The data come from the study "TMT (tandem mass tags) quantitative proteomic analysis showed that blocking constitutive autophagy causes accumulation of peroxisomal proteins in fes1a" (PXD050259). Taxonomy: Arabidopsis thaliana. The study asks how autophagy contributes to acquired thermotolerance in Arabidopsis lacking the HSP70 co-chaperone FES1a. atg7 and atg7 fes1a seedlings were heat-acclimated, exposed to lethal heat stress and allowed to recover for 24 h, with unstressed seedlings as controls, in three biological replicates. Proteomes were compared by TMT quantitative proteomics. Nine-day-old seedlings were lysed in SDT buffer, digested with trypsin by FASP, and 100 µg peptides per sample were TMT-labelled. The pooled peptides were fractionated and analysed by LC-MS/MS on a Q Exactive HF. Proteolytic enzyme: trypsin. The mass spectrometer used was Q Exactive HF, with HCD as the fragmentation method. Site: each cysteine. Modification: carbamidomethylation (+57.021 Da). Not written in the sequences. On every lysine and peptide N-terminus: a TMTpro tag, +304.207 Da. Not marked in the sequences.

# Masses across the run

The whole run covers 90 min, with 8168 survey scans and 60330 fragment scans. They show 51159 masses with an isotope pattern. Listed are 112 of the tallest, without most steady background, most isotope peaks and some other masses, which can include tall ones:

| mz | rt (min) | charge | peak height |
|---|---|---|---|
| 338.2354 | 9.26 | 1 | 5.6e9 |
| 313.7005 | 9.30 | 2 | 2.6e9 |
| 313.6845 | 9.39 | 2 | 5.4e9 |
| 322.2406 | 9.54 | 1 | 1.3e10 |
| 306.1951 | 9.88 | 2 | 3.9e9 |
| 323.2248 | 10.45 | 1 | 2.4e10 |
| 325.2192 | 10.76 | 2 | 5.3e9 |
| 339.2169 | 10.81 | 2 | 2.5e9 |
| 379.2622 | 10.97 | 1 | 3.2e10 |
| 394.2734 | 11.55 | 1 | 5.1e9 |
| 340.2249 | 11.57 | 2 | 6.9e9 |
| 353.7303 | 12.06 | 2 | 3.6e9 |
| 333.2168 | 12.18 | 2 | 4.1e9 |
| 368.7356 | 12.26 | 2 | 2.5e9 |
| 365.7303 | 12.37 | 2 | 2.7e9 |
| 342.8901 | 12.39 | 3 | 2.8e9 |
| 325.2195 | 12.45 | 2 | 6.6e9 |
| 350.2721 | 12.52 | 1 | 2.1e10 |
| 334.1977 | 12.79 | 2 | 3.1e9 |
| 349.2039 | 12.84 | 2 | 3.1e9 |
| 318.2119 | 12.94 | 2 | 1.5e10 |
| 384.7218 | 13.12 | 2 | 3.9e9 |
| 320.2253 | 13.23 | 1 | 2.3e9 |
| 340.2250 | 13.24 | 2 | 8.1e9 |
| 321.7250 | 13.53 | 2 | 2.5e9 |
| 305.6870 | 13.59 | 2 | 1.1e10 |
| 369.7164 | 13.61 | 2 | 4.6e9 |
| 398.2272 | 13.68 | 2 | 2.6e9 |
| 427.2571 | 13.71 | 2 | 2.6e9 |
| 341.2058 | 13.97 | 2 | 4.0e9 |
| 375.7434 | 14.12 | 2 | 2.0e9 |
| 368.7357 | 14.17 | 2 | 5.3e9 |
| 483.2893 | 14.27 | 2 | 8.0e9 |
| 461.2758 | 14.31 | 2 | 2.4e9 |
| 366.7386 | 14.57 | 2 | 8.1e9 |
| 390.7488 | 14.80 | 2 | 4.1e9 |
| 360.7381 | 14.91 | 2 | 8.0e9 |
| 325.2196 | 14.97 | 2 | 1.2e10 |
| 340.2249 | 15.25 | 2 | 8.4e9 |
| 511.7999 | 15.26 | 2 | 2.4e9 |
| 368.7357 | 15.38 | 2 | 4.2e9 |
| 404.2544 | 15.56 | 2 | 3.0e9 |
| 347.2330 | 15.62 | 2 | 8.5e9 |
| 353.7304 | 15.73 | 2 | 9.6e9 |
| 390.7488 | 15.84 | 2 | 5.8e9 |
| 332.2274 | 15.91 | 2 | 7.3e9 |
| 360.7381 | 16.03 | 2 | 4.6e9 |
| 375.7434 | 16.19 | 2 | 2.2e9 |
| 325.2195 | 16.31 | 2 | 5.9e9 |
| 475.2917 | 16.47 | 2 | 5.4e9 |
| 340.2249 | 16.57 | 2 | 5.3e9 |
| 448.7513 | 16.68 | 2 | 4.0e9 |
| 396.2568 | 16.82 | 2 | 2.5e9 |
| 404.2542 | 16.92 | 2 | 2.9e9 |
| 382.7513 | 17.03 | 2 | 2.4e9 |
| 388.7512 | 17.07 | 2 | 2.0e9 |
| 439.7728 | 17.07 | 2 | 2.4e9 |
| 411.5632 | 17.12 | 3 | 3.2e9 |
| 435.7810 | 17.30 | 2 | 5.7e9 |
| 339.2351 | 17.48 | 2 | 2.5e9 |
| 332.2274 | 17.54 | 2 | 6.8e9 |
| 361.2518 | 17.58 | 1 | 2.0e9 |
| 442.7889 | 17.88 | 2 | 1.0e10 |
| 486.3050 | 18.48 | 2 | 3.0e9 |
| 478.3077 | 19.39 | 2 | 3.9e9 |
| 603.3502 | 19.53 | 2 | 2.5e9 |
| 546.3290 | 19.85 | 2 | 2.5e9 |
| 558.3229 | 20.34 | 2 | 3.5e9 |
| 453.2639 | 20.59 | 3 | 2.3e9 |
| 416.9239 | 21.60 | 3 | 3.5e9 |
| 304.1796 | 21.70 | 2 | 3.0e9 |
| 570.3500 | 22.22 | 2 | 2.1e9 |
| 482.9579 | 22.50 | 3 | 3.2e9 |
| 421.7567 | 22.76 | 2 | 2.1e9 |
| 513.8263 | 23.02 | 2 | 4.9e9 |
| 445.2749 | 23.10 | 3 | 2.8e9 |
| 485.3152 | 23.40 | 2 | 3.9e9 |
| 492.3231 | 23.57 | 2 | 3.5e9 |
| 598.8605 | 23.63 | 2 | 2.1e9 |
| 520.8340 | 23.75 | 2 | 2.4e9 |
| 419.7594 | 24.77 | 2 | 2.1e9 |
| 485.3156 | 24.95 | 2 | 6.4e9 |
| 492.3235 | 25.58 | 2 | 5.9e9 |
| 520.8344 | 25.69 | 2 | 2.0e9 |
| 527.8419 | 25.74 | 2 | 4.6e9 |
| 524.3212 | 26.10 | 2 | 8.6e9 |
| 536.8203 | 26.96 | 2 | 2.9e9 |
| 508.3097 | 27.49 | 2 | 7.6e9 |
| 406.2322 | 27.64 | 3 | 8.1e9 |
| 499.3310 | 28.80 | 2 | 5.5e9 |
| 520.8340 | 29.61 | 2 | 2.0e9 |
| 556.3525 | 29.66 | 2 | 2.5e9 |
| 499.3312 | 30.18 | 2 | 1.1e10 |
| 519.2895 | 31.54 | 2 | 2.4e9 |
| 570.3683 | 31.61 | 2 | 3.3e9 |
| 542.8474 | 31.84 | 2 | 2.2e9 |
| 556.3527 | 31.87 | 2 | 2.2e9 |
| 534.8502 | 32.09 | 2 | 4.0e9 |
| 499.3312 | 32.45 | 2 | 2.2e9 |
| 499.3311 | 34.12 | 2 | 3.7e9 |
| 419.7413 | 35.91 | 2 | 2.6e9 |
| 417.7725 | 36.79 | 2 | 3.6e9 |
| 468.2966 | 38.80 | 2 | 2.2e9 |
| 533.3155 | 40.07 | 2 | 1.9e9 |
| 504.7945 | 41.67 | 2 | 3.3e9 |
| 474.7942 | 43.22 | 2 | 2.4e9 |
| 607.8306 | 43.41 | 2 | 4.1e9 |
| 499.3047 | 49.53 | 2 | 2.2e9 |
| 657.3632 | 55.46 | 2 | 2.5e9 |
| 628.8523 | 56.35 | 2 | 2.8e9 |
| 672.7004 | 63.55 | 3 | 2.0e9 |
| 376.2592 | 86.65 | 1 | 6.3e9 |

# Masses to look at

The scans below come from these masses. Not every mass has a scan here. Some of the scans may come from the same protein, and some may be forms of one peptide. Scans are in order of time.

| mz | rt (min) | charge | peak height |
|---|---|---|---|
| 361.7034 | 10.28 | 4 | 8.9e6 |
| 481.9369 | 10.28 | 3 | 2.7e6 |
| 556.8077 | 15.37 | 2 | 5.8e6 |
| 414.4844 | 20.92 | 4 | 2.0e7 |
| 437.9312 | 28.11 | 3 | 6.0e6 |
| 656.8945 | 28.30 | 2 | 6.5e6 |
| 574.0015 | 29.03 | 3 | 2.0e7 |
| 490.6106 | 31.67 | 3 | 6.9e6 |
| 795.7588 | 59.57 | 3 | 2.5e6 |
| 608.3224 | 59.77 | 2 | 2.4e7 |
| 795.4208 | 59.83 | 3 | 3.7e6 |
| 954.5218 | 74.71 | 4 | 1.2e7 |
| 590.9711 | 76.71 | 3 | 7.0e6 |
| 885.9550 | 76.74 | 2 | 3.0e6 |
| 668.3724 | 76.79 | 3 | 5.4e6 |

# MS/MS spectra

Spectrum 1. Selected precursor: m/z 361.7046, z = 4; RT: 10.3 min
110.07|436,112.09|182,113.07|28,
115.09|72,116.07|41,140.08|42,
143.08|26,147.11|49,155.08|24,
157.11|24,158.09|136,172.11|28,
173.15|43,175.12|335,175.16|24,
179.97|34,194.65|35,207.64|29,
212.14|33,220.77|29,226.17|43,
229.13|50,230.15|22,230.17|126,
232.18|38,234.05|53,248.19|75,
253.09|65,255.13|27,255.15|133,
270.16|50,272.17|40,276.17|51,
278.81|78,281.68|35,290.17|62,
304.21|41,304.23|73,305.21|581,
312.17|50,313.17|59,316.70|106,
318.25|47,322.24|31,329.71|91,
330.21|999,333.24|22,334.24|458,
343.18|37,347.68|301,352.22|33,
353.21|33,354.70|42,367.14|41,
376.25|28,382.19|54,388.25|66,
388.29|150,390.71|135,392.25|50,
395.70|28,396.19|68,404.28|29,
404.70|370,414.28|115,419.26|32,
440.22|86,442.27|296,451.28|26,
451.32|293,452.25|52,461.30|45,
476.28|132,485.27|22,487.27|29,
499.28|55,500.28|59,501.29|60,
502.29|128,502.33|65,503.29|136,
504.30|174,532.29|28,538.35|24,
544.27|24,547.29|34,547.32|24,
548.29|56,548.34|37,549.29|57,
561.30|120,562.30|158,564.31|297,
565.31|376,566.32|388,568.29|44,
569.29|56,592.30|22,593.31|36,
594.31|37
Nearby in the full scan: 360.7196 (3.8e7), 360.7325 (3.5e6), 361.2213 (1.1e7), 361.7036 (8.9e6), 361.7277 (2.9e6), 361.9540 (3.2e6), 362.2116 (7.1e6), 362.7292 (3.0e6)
Match: HHDNANK - firm, 99%
From: SH3 domain-containing protein (TASH3, F4IL68)
Labelled peaks: 451.32 y1; 226.17 y1++; 442.27 b1; 290.17 b2++; 347.68 b3++; 404.70 b4++; 440.22 b5++; 548.34 y2-NH3; 395.70 b4-H2O++; 396.19 b4-NH3++; 414.28 a1; 367.14 int. HDN; 110.07 Imm-H; 305.21 cleaved tag

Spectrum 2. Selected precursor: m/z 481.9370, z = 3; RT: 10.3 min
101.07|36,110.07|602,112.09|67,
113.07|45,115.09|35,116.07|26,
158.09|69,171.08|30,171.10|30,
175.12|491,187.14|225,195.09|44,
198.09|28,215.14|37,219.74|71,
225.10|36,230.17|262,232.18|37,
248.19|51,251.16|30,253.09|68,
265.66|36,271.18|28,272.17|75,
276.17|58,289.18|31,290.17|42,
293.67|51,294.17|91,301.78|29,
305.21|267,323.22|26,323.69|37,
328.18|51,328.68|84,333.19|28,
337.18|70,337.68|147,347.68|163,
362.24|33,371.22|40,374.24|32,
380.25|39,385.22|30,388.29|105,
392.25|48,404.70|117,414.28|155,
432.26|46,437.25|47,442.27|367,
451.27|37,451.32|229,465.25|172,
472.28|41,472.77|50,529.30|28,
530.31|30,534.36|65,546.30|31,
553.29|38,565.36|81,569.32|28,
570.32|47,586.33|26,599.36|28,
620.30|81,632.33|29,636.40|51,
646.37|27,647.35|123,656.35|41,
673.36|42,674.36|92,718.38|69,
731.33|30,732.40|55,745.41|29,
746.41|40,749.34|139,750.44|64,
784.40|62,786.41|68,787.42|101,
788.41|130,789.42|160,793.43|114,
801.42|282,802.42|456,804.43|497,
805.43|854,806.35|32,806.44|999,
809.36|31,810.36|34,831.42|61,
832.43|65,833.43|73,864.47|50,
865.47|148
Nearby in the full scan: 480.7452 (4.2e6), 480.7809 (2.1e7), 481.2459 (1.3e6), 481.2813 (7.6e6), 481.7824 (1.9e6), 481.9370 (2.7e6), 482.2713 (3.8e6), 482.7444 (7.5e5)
The same neutral mass as scan 1, at another charge and at about the same time. Recurring here: scan 1's b1, b2++, b3++, b4++ and y1.
Match: HHDNANK - firm, 99%
From: SH3 domain-containing protein (TASH3, F4IL68)
Labelled peaks: 451.32 y1; 565.36 y2; 636.40 y3; 750.44 y4; 865.47 y5; 442.27 b1; 290.17 b2++; 347.68 b3++; 404.70 b4++; 414.28 a1; 110.07 Imm-H; 305.21 cleaved tag

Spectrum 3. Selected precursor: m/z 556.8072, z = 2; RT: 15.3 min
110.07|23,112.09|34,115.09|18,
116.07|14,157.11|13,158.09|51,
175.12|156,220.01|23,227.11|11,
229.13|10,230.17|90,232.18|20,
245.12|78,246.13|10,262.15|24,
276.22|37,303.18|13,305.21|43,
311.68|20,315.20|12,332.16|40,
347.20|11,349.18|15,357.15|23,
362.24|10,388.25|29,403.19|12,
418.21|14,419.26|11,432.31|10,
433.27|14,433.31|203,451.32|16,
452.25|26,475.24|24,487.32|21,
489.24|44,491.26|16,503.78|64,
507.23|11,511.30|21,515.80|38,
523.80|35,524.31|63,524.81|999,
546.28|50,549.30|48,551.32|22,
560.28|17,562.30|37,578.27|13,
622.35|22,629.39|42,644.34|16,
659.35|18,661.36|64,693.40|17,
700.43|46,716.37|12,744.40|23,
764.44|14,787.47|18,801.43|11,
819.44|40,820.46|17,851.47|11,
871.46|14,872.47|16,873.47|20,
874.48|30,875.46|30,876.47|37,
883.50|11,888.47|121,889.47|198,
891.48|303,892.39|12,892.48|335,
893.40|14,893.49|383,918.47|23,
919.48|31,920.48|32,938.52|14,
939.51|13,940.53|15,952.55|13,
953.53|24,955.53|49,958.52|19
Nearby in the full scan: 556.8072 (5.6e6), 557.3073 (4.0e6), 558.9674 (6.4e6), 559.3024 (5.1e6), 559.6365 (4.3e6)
Match: M(+15.99)VAAASSR - good, 90%
From: SH3 domain-containing protein (TASH3, F4IL68)
Labelled peaks: 175.12 y1; 262.15 y2; 349.18 y3; 491.26 y5; 246.13 y5++; 562.30 y6; 661.36 y7; 452.25 b1; 551.32 b2; 622.35 b3; 693.40 b4; 764.44 b5; 851.47 b6; 157.11 y1-H2O; 158.09 y1-NH3; 245.12 y2-NH3; 332.16 y3-NH3; 403.19 y4-NH3; 644.34 y7-NH3; 487.32 b2-CH4SO; 629.39 b4-CH4SO; 700.43 b5-CH4SO; 920.48 b7-H2O; 524.81 precursor-CH4SO++; 112.09 Imm-R-NH3; 305.21 cleaved tag

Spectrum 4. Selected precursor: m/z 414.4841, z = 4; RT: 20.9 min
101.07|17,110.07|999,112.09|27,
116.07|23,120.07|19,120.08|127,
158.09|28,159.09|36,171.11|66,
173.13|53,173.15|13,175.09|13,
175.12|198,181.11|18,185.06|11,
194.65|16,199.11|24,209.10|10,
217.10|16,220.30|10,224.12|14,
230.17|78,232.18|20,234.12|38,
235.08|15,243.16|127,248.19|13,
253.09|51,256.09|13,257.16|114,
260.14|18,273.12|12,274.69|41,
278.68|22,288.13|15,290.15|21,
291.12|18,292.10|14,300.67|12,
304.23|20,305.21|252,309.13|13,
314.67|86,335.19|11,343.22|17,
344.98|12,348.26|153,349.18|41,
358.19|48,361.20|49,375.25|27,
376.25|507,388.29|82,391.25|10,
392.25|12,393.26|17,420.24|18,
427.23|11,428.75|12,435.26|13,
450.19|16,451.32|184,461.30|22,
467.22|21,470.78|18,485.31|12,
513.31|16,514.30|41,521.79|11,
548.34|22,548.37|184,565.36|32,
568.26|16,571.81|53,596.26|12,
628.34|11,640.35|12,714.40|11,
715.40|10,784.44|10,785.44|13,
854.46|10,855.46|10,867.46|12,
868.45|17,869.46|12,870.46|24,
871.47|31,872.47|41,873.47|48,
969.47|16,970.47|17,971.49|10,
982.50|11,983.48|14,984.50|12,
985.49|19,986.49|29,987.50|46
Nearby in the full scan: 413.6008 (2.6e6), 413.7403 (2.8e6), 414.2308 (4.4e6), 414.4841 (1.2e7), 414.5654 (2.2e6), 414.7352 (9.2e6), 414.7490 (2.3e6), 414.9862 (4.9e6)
Match: AHDSAFKDR - firm, 99%
From: Photosynthetic NDH subunit of lumenal location 1, chloroplastic (PNSL1, O80634)
Labelled peaks: 175.12 y1; 290.15 y2; 435.26 y4++; 470.78 y5++; 514.30 y6++; 571.81 y7++; 640.35 y8++; 427.23 y8+++; 376.25 b1; 513.31 b2; 257.16 b2++; 628.34 b3; 314.67 b3++; 358.19 b4++; 158.09 y1-NH3; 273.12 y2-NH3; 349.18 b4-H2O++; 348.26 a1; 485.31 a2; 253.09 int. HD; 548.34 int. KD; 110.07 Imm-H; 112.09 Imm-R-NH3; 120.08 Imm-F; 305.21 cleaved tag

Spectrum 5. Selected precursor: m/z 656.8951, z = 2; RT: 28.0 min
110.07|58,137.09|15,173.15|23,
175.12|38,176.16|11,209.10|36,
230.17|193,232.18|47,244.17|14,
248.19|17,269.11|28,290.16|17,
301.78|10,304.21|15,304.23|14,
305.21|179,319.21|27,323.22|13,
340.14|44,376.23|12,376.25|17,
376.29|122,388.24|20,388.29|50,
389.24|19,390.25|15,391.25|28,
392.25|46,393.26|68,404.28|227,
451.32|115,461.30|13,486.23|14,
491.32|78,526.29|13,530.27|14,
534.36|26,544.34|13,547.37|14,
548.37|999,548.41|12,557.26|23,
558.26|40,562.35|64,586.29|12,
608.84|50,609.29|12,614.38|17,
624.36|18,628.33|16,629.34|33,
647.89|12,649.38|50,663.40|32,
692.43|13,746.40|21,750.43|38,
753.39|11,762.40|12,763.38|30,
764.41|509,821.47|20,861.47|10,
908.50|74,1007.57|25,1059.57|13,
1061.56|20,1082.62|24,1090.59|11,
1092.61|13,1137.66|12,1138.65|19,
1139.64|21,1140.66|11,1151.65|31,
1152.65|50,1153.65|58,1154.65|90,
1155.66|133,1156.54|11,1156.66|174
Match: VSASDPK selected as M+1 - firm, 99%
From: SH3 domain-containing protein (TASH3, F4IL68)
Labelled peaks: 451.32 y1; 548.37 y2; 663.40 y3; 750.43 y4; 821.47 y5; 908.50 y6; 404.28 b1; 491.32 b2; 562.35 b3; 649.38 b4; 764.41 b5; 544.34 b3-H2O; 746.40 b5-H2O; 376.29 a1; 534.36 a3; 305.21 cleaved tag

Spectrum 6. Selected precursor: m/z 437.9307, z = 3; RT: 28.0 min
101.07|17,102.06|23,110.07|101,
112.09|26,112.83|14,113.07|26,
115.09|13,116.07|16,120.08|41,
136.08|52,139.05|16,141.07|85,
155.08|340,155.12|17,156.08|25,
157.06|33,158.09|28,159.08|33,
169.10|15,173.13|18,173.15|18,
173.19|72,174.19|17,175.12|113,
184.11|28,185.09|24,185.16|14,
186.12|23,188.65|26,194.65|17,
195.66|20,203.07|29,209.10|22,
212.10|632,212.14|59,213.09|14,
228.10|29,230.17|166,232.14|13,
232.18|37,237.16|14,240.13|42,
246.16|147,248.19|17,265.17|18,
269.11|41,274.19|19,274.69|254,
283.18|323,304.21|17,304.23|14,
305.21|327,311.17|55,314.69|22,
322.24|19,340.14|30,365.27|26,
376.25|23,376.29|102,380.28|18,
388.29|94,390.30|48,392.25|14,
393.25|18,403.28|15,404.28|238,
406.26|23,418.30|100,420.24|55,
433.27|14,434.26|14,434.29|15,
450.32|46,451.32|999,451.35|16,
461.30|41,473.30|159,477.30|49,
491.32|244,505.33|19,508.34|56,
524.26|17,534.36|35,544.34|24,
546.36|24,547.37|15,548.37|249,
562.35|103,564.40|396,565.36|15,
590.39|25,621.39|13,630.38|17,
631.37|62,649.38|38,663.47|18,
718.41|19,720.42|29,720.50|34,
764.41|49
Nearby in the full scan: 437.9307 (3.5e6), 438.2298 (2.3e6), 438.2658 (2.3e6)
Match: VSASDPK - fair, 80% or anything else - speculative, 20%
From: SH3 domain-containing protein (TASH3, F4IL68), if the peptide is right
Labelled peaks: 451.32 y1; 548.37 y2; 274.69 y2++; 404.28 b1; 491.32 b2; 562.35 b3; 649.38 b4; 764.41 b5; 434.29 y1-NH3; 473.30 b2-H2O; 544.34 b3-H2O; 631.37 b4-H2O; 376.29 a1; 534.36 a3; 621.39 a4; 305.21 cleaved tag

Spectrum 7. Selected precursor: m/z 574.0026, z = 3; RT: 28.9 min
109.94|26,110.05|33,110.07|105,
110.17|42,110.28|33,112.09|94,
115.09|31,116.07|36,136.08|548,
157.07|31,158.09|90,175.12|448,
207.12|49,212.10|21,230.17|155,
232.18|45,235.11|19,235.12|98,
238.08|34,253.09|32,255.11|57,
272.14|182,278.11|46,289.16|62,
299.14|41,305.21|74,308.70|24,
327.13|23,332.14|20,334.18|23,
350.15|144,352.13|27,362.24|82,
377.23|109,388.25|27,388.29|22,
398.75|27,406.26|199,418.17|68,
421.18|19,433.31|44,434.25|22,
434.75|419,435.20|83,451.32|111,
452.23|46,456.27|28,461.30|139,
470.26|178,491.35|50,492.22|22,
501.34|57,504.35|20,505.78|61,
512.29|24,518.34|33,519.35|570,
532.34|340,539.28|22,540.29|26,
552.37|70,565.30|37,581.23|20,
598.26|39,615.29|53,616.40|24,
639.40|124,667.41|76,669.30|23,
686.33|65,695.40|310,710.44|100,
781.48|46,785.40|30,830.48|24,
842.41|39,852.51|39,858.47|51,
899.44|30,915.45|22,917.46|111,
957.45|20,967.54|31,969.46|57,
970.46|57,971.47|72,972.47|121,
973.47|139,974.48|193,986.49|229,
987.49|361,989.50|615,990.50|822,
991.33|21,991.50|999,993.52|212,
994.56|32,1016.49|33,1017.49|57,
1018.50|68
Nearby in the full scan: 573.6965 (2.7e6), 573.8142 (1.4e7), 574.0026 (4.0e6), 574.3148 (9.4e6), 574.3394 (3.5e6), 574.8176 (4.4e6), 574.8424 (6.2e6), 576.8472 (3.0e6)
Match: TIPHDAAASTK - firm, 99%
From: 26-kD peroxisomal membrane protein (A7VJH1)
Labelled peaks: 451.32 y1; 552.37 y2; 639.40 y3; 710.44 y4; 781.48 y5; 852.51 y6; 967.54 y7; 406.26 b1; 519.35 b2; 616.40 b3; 377.23 b4++; 434.75 b5++; 470.26 b6++; 505.78 b7++; 433.31 y1-H2O; 501.34 b2-H2O; 491.35 a2; 350.15 int. PHD; 421.18 int. PHDA; 492.22 int. PHDAA; 110.07 Imm-H; 305.21 cleaved tag
Likely also present: GVAYYNR (2+, m/z 573.82): 175.12 y1; 289.16 y2; 452.23 y3; 461.30 b2; 532.34 b3; 615.29 y4; 686.33 y5; 695.40 b4; 785.40 y6; 858.47 b5

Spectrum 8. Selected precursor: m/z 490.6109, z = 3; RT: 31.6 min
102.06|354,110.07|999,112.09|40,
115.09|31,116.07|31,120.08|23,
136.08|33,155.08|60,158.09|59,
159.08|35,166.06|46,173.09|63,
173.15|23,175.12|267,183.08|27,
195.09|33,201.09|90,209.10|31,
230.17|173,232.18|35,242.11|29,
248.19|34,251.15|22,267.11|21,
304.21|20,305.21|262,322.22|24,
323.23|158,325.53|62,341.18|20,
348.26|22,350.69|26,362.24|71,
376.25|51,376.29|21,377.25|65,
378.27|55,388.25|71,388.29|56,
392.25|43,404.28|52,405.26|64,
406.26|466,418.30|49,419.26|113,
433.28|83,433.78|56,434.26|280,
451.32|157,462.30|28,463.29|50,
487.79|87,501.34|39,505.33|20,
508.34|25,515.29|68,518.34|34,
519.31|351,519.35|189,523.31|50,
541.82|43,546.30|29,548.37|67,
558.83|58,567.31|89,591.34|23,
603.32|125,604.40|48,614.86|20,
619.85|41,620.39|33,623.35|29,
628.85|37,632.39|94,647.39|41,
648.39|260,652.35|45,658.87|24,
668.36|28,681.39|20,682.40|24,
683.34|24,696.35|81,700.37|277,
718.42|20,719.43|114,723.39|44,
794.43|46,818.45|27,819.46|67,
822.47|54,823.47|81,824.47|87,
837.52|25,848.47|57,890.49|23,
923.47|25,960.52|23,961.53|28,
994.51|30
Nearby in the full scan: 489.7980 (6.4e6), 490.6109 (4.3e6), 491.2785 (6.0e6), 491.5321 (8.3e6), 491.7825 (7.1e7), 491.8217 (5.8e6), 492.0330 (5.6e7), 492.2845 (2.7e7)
Match: VDIHPGSVNAR selected as M+1 - firm, 99%
From: DExH-box ATP-dependent RNA helicase DExH1 (At2g35920, F4ILR7)
Labelled peaks: 175.12 y1; 546.30 y5; 603.32 y6; 700.37 y7; 350.69 y7++; 404.28 b1; 519.31 b2; 632.39 b3; 158.09 y1-NH3; 683.34 y7-NH3; 376.29 a1; 604.40 a3; 242.11 int. PGS; 341.18 int. PGSV; 110.07 Imm-H; 112.09 Imm-R-NH3; 305.21 cleaved tag

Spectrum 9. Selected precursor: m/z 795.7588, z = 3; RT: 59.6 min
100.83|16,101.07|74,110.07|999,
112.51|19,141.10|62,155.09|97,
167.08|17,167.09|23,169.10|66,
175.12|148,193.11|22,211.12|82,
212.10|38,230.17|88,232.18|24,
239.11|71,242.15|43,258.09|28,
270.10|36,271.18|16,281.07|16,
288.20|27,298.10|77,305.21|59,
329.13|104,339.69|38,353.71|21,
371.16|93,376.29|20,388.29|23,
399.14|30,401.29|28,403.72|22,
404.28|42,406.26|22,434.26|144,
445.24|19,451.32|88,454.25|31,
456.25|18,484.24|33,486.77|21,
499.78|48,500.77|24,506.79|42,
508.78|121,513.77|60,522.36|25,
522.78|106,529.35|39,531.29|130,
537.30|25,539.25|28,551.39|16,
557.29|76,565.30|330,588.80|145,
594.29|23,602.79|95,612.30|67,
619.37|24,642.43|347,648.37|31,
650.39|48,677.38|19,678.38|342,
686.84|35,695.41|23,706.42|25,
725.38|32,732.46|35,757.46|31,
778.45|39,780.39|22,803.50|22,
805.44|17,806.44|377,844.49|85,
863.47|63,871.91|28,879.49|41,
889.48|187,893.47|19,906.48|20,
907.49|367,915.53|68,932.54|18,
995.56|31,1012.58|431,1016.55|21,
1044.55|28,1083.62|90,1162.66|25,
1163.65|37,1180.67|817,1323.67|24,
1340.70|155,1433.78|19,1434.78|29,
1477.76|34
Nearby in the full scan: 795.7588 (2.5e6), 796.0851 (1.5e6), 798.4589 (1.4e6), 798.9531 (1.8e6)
Match: EMIQTHCPAPASDIQILR selected as M+1 - good, 90%
From: NADH--cytochrome b5 reductase 1 (CBR1, Q9ZNT1)
Labelled peaks: 175.12 y1; 288.20 y2; 401.29 y3; 529.35 y4; 642.43 y5; 757.46 y6; 844.49 y7; 915.53 y8; 1012.58 y9; 506.79 y9++; 1083.62 y10; 1180.67 y11; 1340.70 y12; 1477.76 y13; 434.26 b1; 565.30 b2; 678.38 b3; 806.44 b4; 907.49 b5; 1044.55 b6; 522.78 b6++; 602.79 b7++; 686.84 b9++; 871.91 b13++; 271.18 y2-NH3; 995.56 y9-NH3; 1162.66 y11-H2O; 1163.65 y11-NH3; 1323.67 y12-NH3; 889.48 b5-H2O; 513.77 b6-H2O++; 406.26 a1; 537.30 a2; 650.39 a3; 778.45 a4; 879.49 a5; 1016.55 a6; 141.10 int. PA-CO; 169.10 int. PA; 211.12 int. TH-CO; 239.11 int. TH; 242.15 int. IQ; 258.09 int. CP; 270.10 int. HC-CO; 298.10 int. HC; 329.13 int. CPA; 371.16 int. PASD; 399.14 int. THC; 484.24 int. PASDI; 539.25 int. PAPASD; 612.30 int. PASDIQ; 101.07 Imm-Q; 110.07 Imm-H; 305.21 cleaved tag

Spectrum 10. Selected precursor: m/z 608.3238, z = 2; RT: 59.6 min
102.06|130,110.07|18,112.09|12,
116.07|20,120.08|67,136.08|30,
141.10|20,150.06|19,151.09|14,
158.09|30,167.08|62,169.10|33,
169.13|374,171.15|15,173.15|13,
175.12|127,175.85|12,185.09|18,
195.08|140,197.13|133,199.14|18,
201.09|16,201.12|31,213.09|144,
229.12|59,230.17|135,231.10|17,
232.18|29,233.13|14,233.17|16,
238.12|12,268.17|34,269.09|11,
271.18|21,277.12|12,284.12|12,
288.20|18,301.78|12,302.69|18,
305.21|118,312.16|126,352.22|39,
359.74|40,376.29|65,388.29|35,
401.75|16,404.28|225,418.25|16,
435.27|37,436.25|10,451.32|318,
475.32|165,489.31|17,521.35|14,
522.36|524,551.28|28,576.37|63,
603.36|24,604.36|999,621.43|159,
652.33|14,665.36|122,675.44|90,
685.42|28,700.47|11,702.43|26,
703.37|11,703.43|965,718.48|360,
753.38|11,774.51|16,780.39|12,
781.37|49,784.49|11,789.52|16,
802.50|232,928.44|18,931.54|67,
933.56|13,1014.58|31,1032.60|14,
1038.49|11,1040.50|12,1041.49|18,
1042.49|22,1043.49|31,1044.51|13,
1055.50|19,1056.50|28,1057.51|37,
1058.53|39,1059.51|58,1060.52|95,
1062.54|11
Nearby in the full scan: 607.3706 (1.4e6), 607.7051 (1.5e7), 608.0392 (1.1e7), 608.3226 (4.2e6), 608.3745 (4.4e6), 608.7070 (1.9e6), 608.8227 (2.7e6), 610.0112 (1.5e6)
Match: MDTEFLR - good, 90%
From: NADH--cytochrome b5 reductase 1 (CBR1, Q9ZNT1)
Labelled peaks: 175.12 y1; 288.20 y2; 435.27 y3; 665.36 y5; 780.39 y6; 436.25 b1; 551.28 b2; 652.33 b3; 781.37 b4; 928.44 b5; 158.09 y1-NH3; 271.18 y2-NH3; 418.25 y3-NH3; 753.38 a4; 102.06 Imm-E; 112.09 Imm-R-NH3; 120.08 Imm-F; 305.21 cleaved tag
Likely also present: VAEVVETAPVAK (3+, m/z 607.70): 451.32 y1; 475.32 b2; 522.36 y2; 604.36 b3; 621.43 y3; 703.43 b4; 718.48 y4; 789.52 y5; 802.50 b5; 931.54 b6

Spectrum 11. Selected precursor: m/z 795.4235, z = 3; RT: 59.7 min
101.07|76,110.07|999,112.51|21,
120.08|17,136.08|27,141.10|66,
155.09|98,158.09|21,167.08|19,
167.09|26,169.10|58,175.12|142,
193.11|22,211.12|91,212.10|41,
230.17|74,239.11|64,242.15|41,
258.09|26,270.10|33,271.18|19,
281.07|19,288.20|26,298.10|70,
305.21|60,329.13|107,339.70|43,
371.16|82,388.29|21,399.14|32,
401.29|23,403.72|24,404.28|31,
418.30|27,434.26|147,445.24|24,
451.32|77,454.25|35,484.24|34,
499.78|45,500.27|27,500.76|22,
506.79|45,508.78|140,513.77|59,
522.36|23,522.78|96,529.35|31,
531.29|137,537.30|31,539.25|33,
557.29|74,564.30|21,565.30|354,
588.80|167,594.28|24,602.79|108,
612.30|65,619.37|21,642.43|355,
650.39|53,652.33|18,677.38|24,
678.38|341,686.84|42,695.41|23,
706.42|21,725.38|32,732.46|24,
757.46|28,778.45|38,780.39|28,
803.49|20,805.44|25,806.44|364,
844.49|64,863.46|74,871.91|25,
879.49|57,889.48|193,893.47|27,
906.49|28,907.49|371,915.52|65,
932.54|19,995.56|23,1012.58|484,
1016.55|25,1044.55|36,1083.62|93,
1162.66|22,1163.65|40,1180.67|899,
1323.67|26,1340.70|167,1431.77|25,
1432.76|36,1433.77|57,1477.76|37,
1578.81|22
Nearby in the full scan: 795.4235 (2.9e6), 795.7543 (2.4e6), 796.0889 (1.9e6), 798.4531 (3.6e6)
Match: EMIQTHCPAPASDIQILR - good, 90%
From: NADH--cytochrome b5 reductase 1 (CBR1, Q9ZNT1)
Labelled peaks: 175.12 y1; 288.20 y2; 401.29 y3; 529.35 y4; 642.43 y5; 757.46 y6; 844.49 y7; 915.52 y8; 1012.58 y9; 506.79 y9++; 1083.62 y10; 1180.67 y11; 1340.70 y12; 1477.76 y13; 1578.81 y14; 434.26 b1; 565.30 b2; 678.38 b3; 806.44 b4; 907.49 b5; 1044.55 b6; 522.78 b6++; 602.79 b7++; 686.84 b9++; 871.91 b13++; 158.09 y1-NH3; 271.18 y2-NH3; 995.56 y9-NH3; 1162.66 y11-H2O; 1163.65 y11-NH3; 1323.67 y12-NH3; 889.48 b5-H2O; 513.77 b6-H2O++; 594.28 b7-NH3++; 537.30 a2; 650.39 a3; 778.45 a4; 879.49 a5; 1016.55 a6; 141.10 int. PA-CO; 169.10 int. PA; 211.12 int. TH-CO; 239.11 int. TH; 242.15 int. IQ; 258.09 int. CP; 270.10 int. HC-CO; 298.10 int. HC; 329.13 int. CPA; 371.16 int. PASD; 399.14 int. THC; 484.24 int. PASDI; 539.25 int. PAPASD; 612.30 int. PASDIQ; 101.07 Imm-Q; 110.07 Imm-H; 305.21 cleaved tag

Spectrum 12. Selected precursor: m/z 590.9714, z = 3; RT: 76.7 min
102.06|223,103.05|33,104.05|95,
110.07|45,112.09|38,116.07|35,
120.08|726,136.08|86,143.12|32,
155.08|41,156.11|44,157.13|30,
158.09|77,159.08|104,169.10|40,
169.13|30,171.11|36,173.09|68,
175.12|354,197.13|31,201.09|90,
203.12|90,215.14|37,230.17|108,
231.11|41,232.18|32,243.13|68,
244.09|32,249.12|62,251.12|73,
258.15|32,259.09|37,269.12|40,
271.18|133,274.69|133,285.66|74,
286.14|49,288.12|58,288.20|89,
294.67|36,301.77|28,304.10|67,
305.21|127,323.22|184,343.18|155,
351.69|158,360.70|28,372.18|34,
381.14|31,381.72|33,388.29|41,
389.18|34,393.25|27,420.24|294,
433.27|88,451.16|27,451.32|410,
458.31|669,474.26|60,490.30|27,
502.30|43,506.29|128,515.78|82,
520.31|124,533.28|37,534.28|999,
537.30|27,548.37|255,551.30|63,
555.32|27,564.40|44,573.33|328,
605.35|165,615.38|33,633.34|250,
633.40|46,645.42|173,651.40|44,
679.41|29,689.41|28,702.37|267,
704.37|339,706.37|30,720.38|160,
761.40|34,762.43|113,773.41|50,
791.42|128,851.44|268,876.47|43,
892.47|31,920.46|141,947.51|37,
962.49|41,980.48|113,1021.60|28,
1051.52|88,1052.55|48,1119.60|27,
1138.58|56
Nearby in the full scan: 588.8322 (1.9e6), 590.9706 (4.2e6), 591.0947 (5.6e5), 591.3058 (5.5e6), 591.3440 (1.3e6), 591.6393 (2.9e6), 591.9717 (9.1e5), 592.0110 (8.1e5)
Match: DNVSAEFMDGILR - firm, 99%
From: 26-kD peroxisomal membrane protein (A7VJH1)
Labelled peaks: 175.12 y1; 288.20 y2; 458.31 y4; 573.33 y5; 704.37 y6; 851.44 y7; 980.48 y8; 1051.52 y9; 420.24 b1; 534.28 b2; 720.38 b4; 791.42 b5; 920.46 b6; 158.09 y1-NH3; 271.18 y2-NH3; 555.32 y5-H2O; 702.37 b4-H2O; 773.41 b5-H2O; 506.29 a2; 605.35 a3; 892.47 a6; 143.12 int. GI-CO; 159.08 int. SA; 171.11 int. GI; 173.09 int. AE-CO; 201.09 int. AE; 258.15 int. VSA; 286.14 int. DGI; 288.12 int. SAE; 304.10 int. MDG; 451.16 int. FMDG; 102.06 Imm-E; 104.05 Imm-M; 112.09 Imm-R-NH3; 120.08 Imm-F; 305.21 cleaved tag
Likely also present: QSIENATALEELLPPK (4+, m/z 591.09): 451.32 y1; 520.31 b2; 548.37 y2; 645.42 y3; 762.43 b4; 876.47 b5; 947.51 b6; 1119.60 b8

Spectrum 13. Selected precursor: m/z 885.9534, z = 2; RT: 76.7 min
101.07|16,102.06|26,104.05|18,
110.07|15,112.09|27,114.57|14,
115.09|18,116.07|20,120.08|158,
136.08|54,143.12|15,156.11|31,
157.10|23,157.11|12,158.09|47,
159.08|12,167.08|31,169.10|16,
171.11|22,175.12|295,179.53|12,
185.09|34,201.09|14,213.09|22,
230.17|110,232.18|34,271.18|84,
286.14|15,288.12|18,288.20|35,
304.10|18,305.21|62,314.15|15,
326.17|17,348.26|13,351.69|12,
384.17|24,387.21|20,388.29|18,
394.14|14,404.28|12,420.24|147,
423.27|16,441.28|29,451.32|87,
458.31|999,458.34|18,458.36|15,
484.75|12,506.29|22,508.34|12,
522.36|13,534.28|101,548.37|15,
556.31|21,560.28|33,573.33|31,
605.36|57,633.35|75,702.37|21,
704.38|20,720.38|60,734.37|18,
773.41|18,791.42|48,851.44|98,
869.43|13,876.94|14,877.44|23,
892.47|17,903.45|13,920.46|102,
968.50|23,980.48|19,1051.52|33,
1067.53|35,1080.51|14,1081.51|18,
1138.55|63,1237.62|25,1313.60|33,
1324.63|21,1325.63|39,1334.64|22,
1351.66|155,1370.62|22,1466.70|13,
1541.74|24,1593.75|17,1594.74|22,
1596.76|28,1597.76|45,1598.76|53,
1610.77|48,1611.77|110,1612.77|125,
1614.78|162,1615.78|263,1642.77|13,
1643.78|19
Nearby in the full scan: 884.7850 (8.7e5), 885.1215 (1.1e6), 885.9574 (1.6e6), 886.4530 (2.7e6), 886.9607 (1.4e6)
The same neutral mass as scan 12, in a different charge state and at about the same time. Recurring here: scan 12's y1, y2, y4, y5, y6, y7, y8 and y9.
Match: DNVSAEFMDGILR - firm, 99%
From: 26-kD peroxisomal membrane protein (A7VJH1)
Labelled peaks: 175.12 y1; 288.20 y2; 458.31 y4; 573.33 y5; 704.38 y6; 851.44 y7; 980.48 y8; 1051.52 y9; 1138.55 y10; 1237.62 y11; 1351.66 y12; 420.24 b1; 534.28 b2; 633.35 b3; 720.38 b4; 791.42 b5; 920.46 b6; 1067.53 b7; 1313.60 b9; 1370.62 b10; 157.11 y1-H2O; 158.09 y1-NH3; 271.18 y2-NH3; 441.28 y4-NH3; 556.31 y5-NH3; 1334.64 y12-NH3; 702.37 b4-H2O; 773.41 b5-H2O; 506.29 a2; 605.36 a3; 892.47 a6; 876.94 precursor-H2O++; 877.44 precursor-NH3++; 143.12 int. GI-CO; 159.08 int. SA; 171.11 int. GI; 201.09 int. AE; 286.14 int. DGI; 288.12 int. SAE; 304.10 int. MDG; 394.14 int. FMD; 102.06 Imm-E; 104.05 Imm-M; 112.09 Imm-R-NH3; 120.08 Imm-F; 305.21 cleaved tag

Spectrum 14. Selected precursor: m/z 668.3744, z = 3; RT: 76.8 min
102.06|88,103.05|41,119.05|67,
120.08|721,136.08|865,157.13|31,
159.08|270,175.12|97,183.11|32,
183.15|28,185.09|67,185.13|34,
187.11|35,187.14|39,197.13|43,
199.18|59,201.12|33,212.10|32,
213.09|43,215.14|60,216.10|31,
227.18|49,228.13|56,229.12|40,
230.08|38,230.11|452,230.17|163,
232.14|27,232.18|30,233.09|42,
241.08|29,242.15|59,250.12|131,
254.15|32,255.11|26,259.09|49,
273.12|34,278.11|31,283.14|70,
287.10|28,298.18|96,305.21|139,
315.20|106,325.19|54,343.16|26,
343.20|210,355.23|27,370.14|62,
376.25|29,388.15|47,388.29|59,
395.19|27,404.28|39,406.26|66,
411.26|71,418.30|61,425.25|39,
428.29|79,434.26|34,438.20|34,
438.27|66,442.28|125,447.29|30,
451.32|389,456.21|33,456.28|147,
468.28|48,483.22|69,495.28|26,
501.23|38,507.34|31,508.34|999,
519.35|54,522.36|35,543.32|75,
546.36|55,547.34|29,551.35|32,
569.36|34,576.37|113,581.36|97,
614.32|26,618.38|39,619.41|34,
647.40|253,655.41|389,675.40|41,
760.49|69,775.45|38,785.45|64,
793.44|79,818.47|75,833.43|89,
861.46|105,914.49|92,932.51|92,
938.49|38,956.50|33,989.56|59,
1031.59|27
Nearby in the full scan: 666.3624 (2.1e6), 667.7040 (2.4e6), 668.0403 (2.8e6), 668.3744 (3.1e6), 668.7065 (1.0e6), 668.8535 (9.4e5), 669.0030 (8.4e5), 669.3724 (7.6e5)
Match: TIGALNDVEELTPLGR selected as M+1 - good, 90%
From: DExH-box ATP-dependent RNA helicase DExH1 (At2g35920, F4ILR7)
Labelled peaks: 175.12 y1; 232.14 y2; 442.28 y4; 543.32 y5; 785.45 y7; 914.49 y8; 406.26 b1; 519.35 b2; 576.37 b3; 647.40 b4; 760.49 b5; 989.56 b7; 425.25 y4-NH3; 619.41 a4; 102.06 Imm-E; 305.21 cleaved tag

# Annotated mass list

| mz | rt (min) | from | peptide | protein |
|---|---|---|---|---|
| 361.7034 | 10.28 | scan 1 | HHDNANK | TASH3 |
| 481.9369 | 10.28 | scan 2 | HHDNANK | TASH3 |
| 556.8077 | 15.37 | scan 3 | M(+15.99)VAAASSR | TASH3 |
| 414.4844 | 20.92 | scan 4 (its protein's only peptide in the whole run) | AHDSAFKDR | PNSL1 (rests on one peptide) |
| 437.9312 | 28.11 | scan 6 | VSASDPK (uncertain) | TASH3, if the peptide is right |
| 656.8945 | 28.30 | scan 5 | VSASDPK selected as M+1 | TASH3 |
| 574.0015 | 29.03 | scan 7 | TIPHDAAASTK | 26-kD peroxisomal membrane protein (A7VJH1) |
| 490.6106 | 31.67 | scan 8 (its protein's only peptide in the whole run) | VDIHPGSVNAR selected as M+1 | At2g35920 (rests on one peptide) |
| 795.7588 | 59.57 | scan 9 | EMIQTHCPAPASDIQILR selected as M+1 | CBR1 |
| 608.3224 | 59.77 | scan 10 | MDTEFLR | CBR1 |
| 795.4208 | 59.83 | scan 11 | EMIQTHCPAPASDIQILR | CBR1 |
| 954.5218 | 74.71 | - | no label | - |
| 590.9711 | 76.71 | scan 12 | DNVSAEFMDGILR | 26-kD peroxisomal membrane protein (A7VJH1) |
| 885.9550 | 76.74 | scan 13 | DNVSAEFMDGILR | 26-kD peroxisomal membrane protein (A7VJH1) |
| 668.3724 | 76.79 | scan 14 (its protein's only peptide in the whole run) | TIGALNDVEELTPLGR selected as M+1 | At2g35920 (rests on one peptide) |

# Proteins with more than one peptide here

- Scans 1, 2, 3 and 5: 3 peptides of SH3 domain-containing protein (TASH3, F4IL68). These scans cover residues 702-708, 755-762 and 868-874 of its 1198 residues. Scan 6 may belong here too.
- Scans 7, 12 and 13: 2 peptides of 26-kD peroxisomal membrane protein (A7VJH1). These scans cover residues 118-128 and 268-280 of its 286 residues.
- Scans 8 and 14: 2 peptides of DExH-box ATP-dependent RNA helicase DExH1 (At2g35920, F4ILR7). These scans cover residues 692-707 and 875-885 of its 995 residues.
- Scans 9, 10 and 11: 2 peptides of NADH--cytochrome b5 reductase 1 (CBR1, Q9ZNT1). These scans cover residues 1-7 and 237-254 of its 281 residues.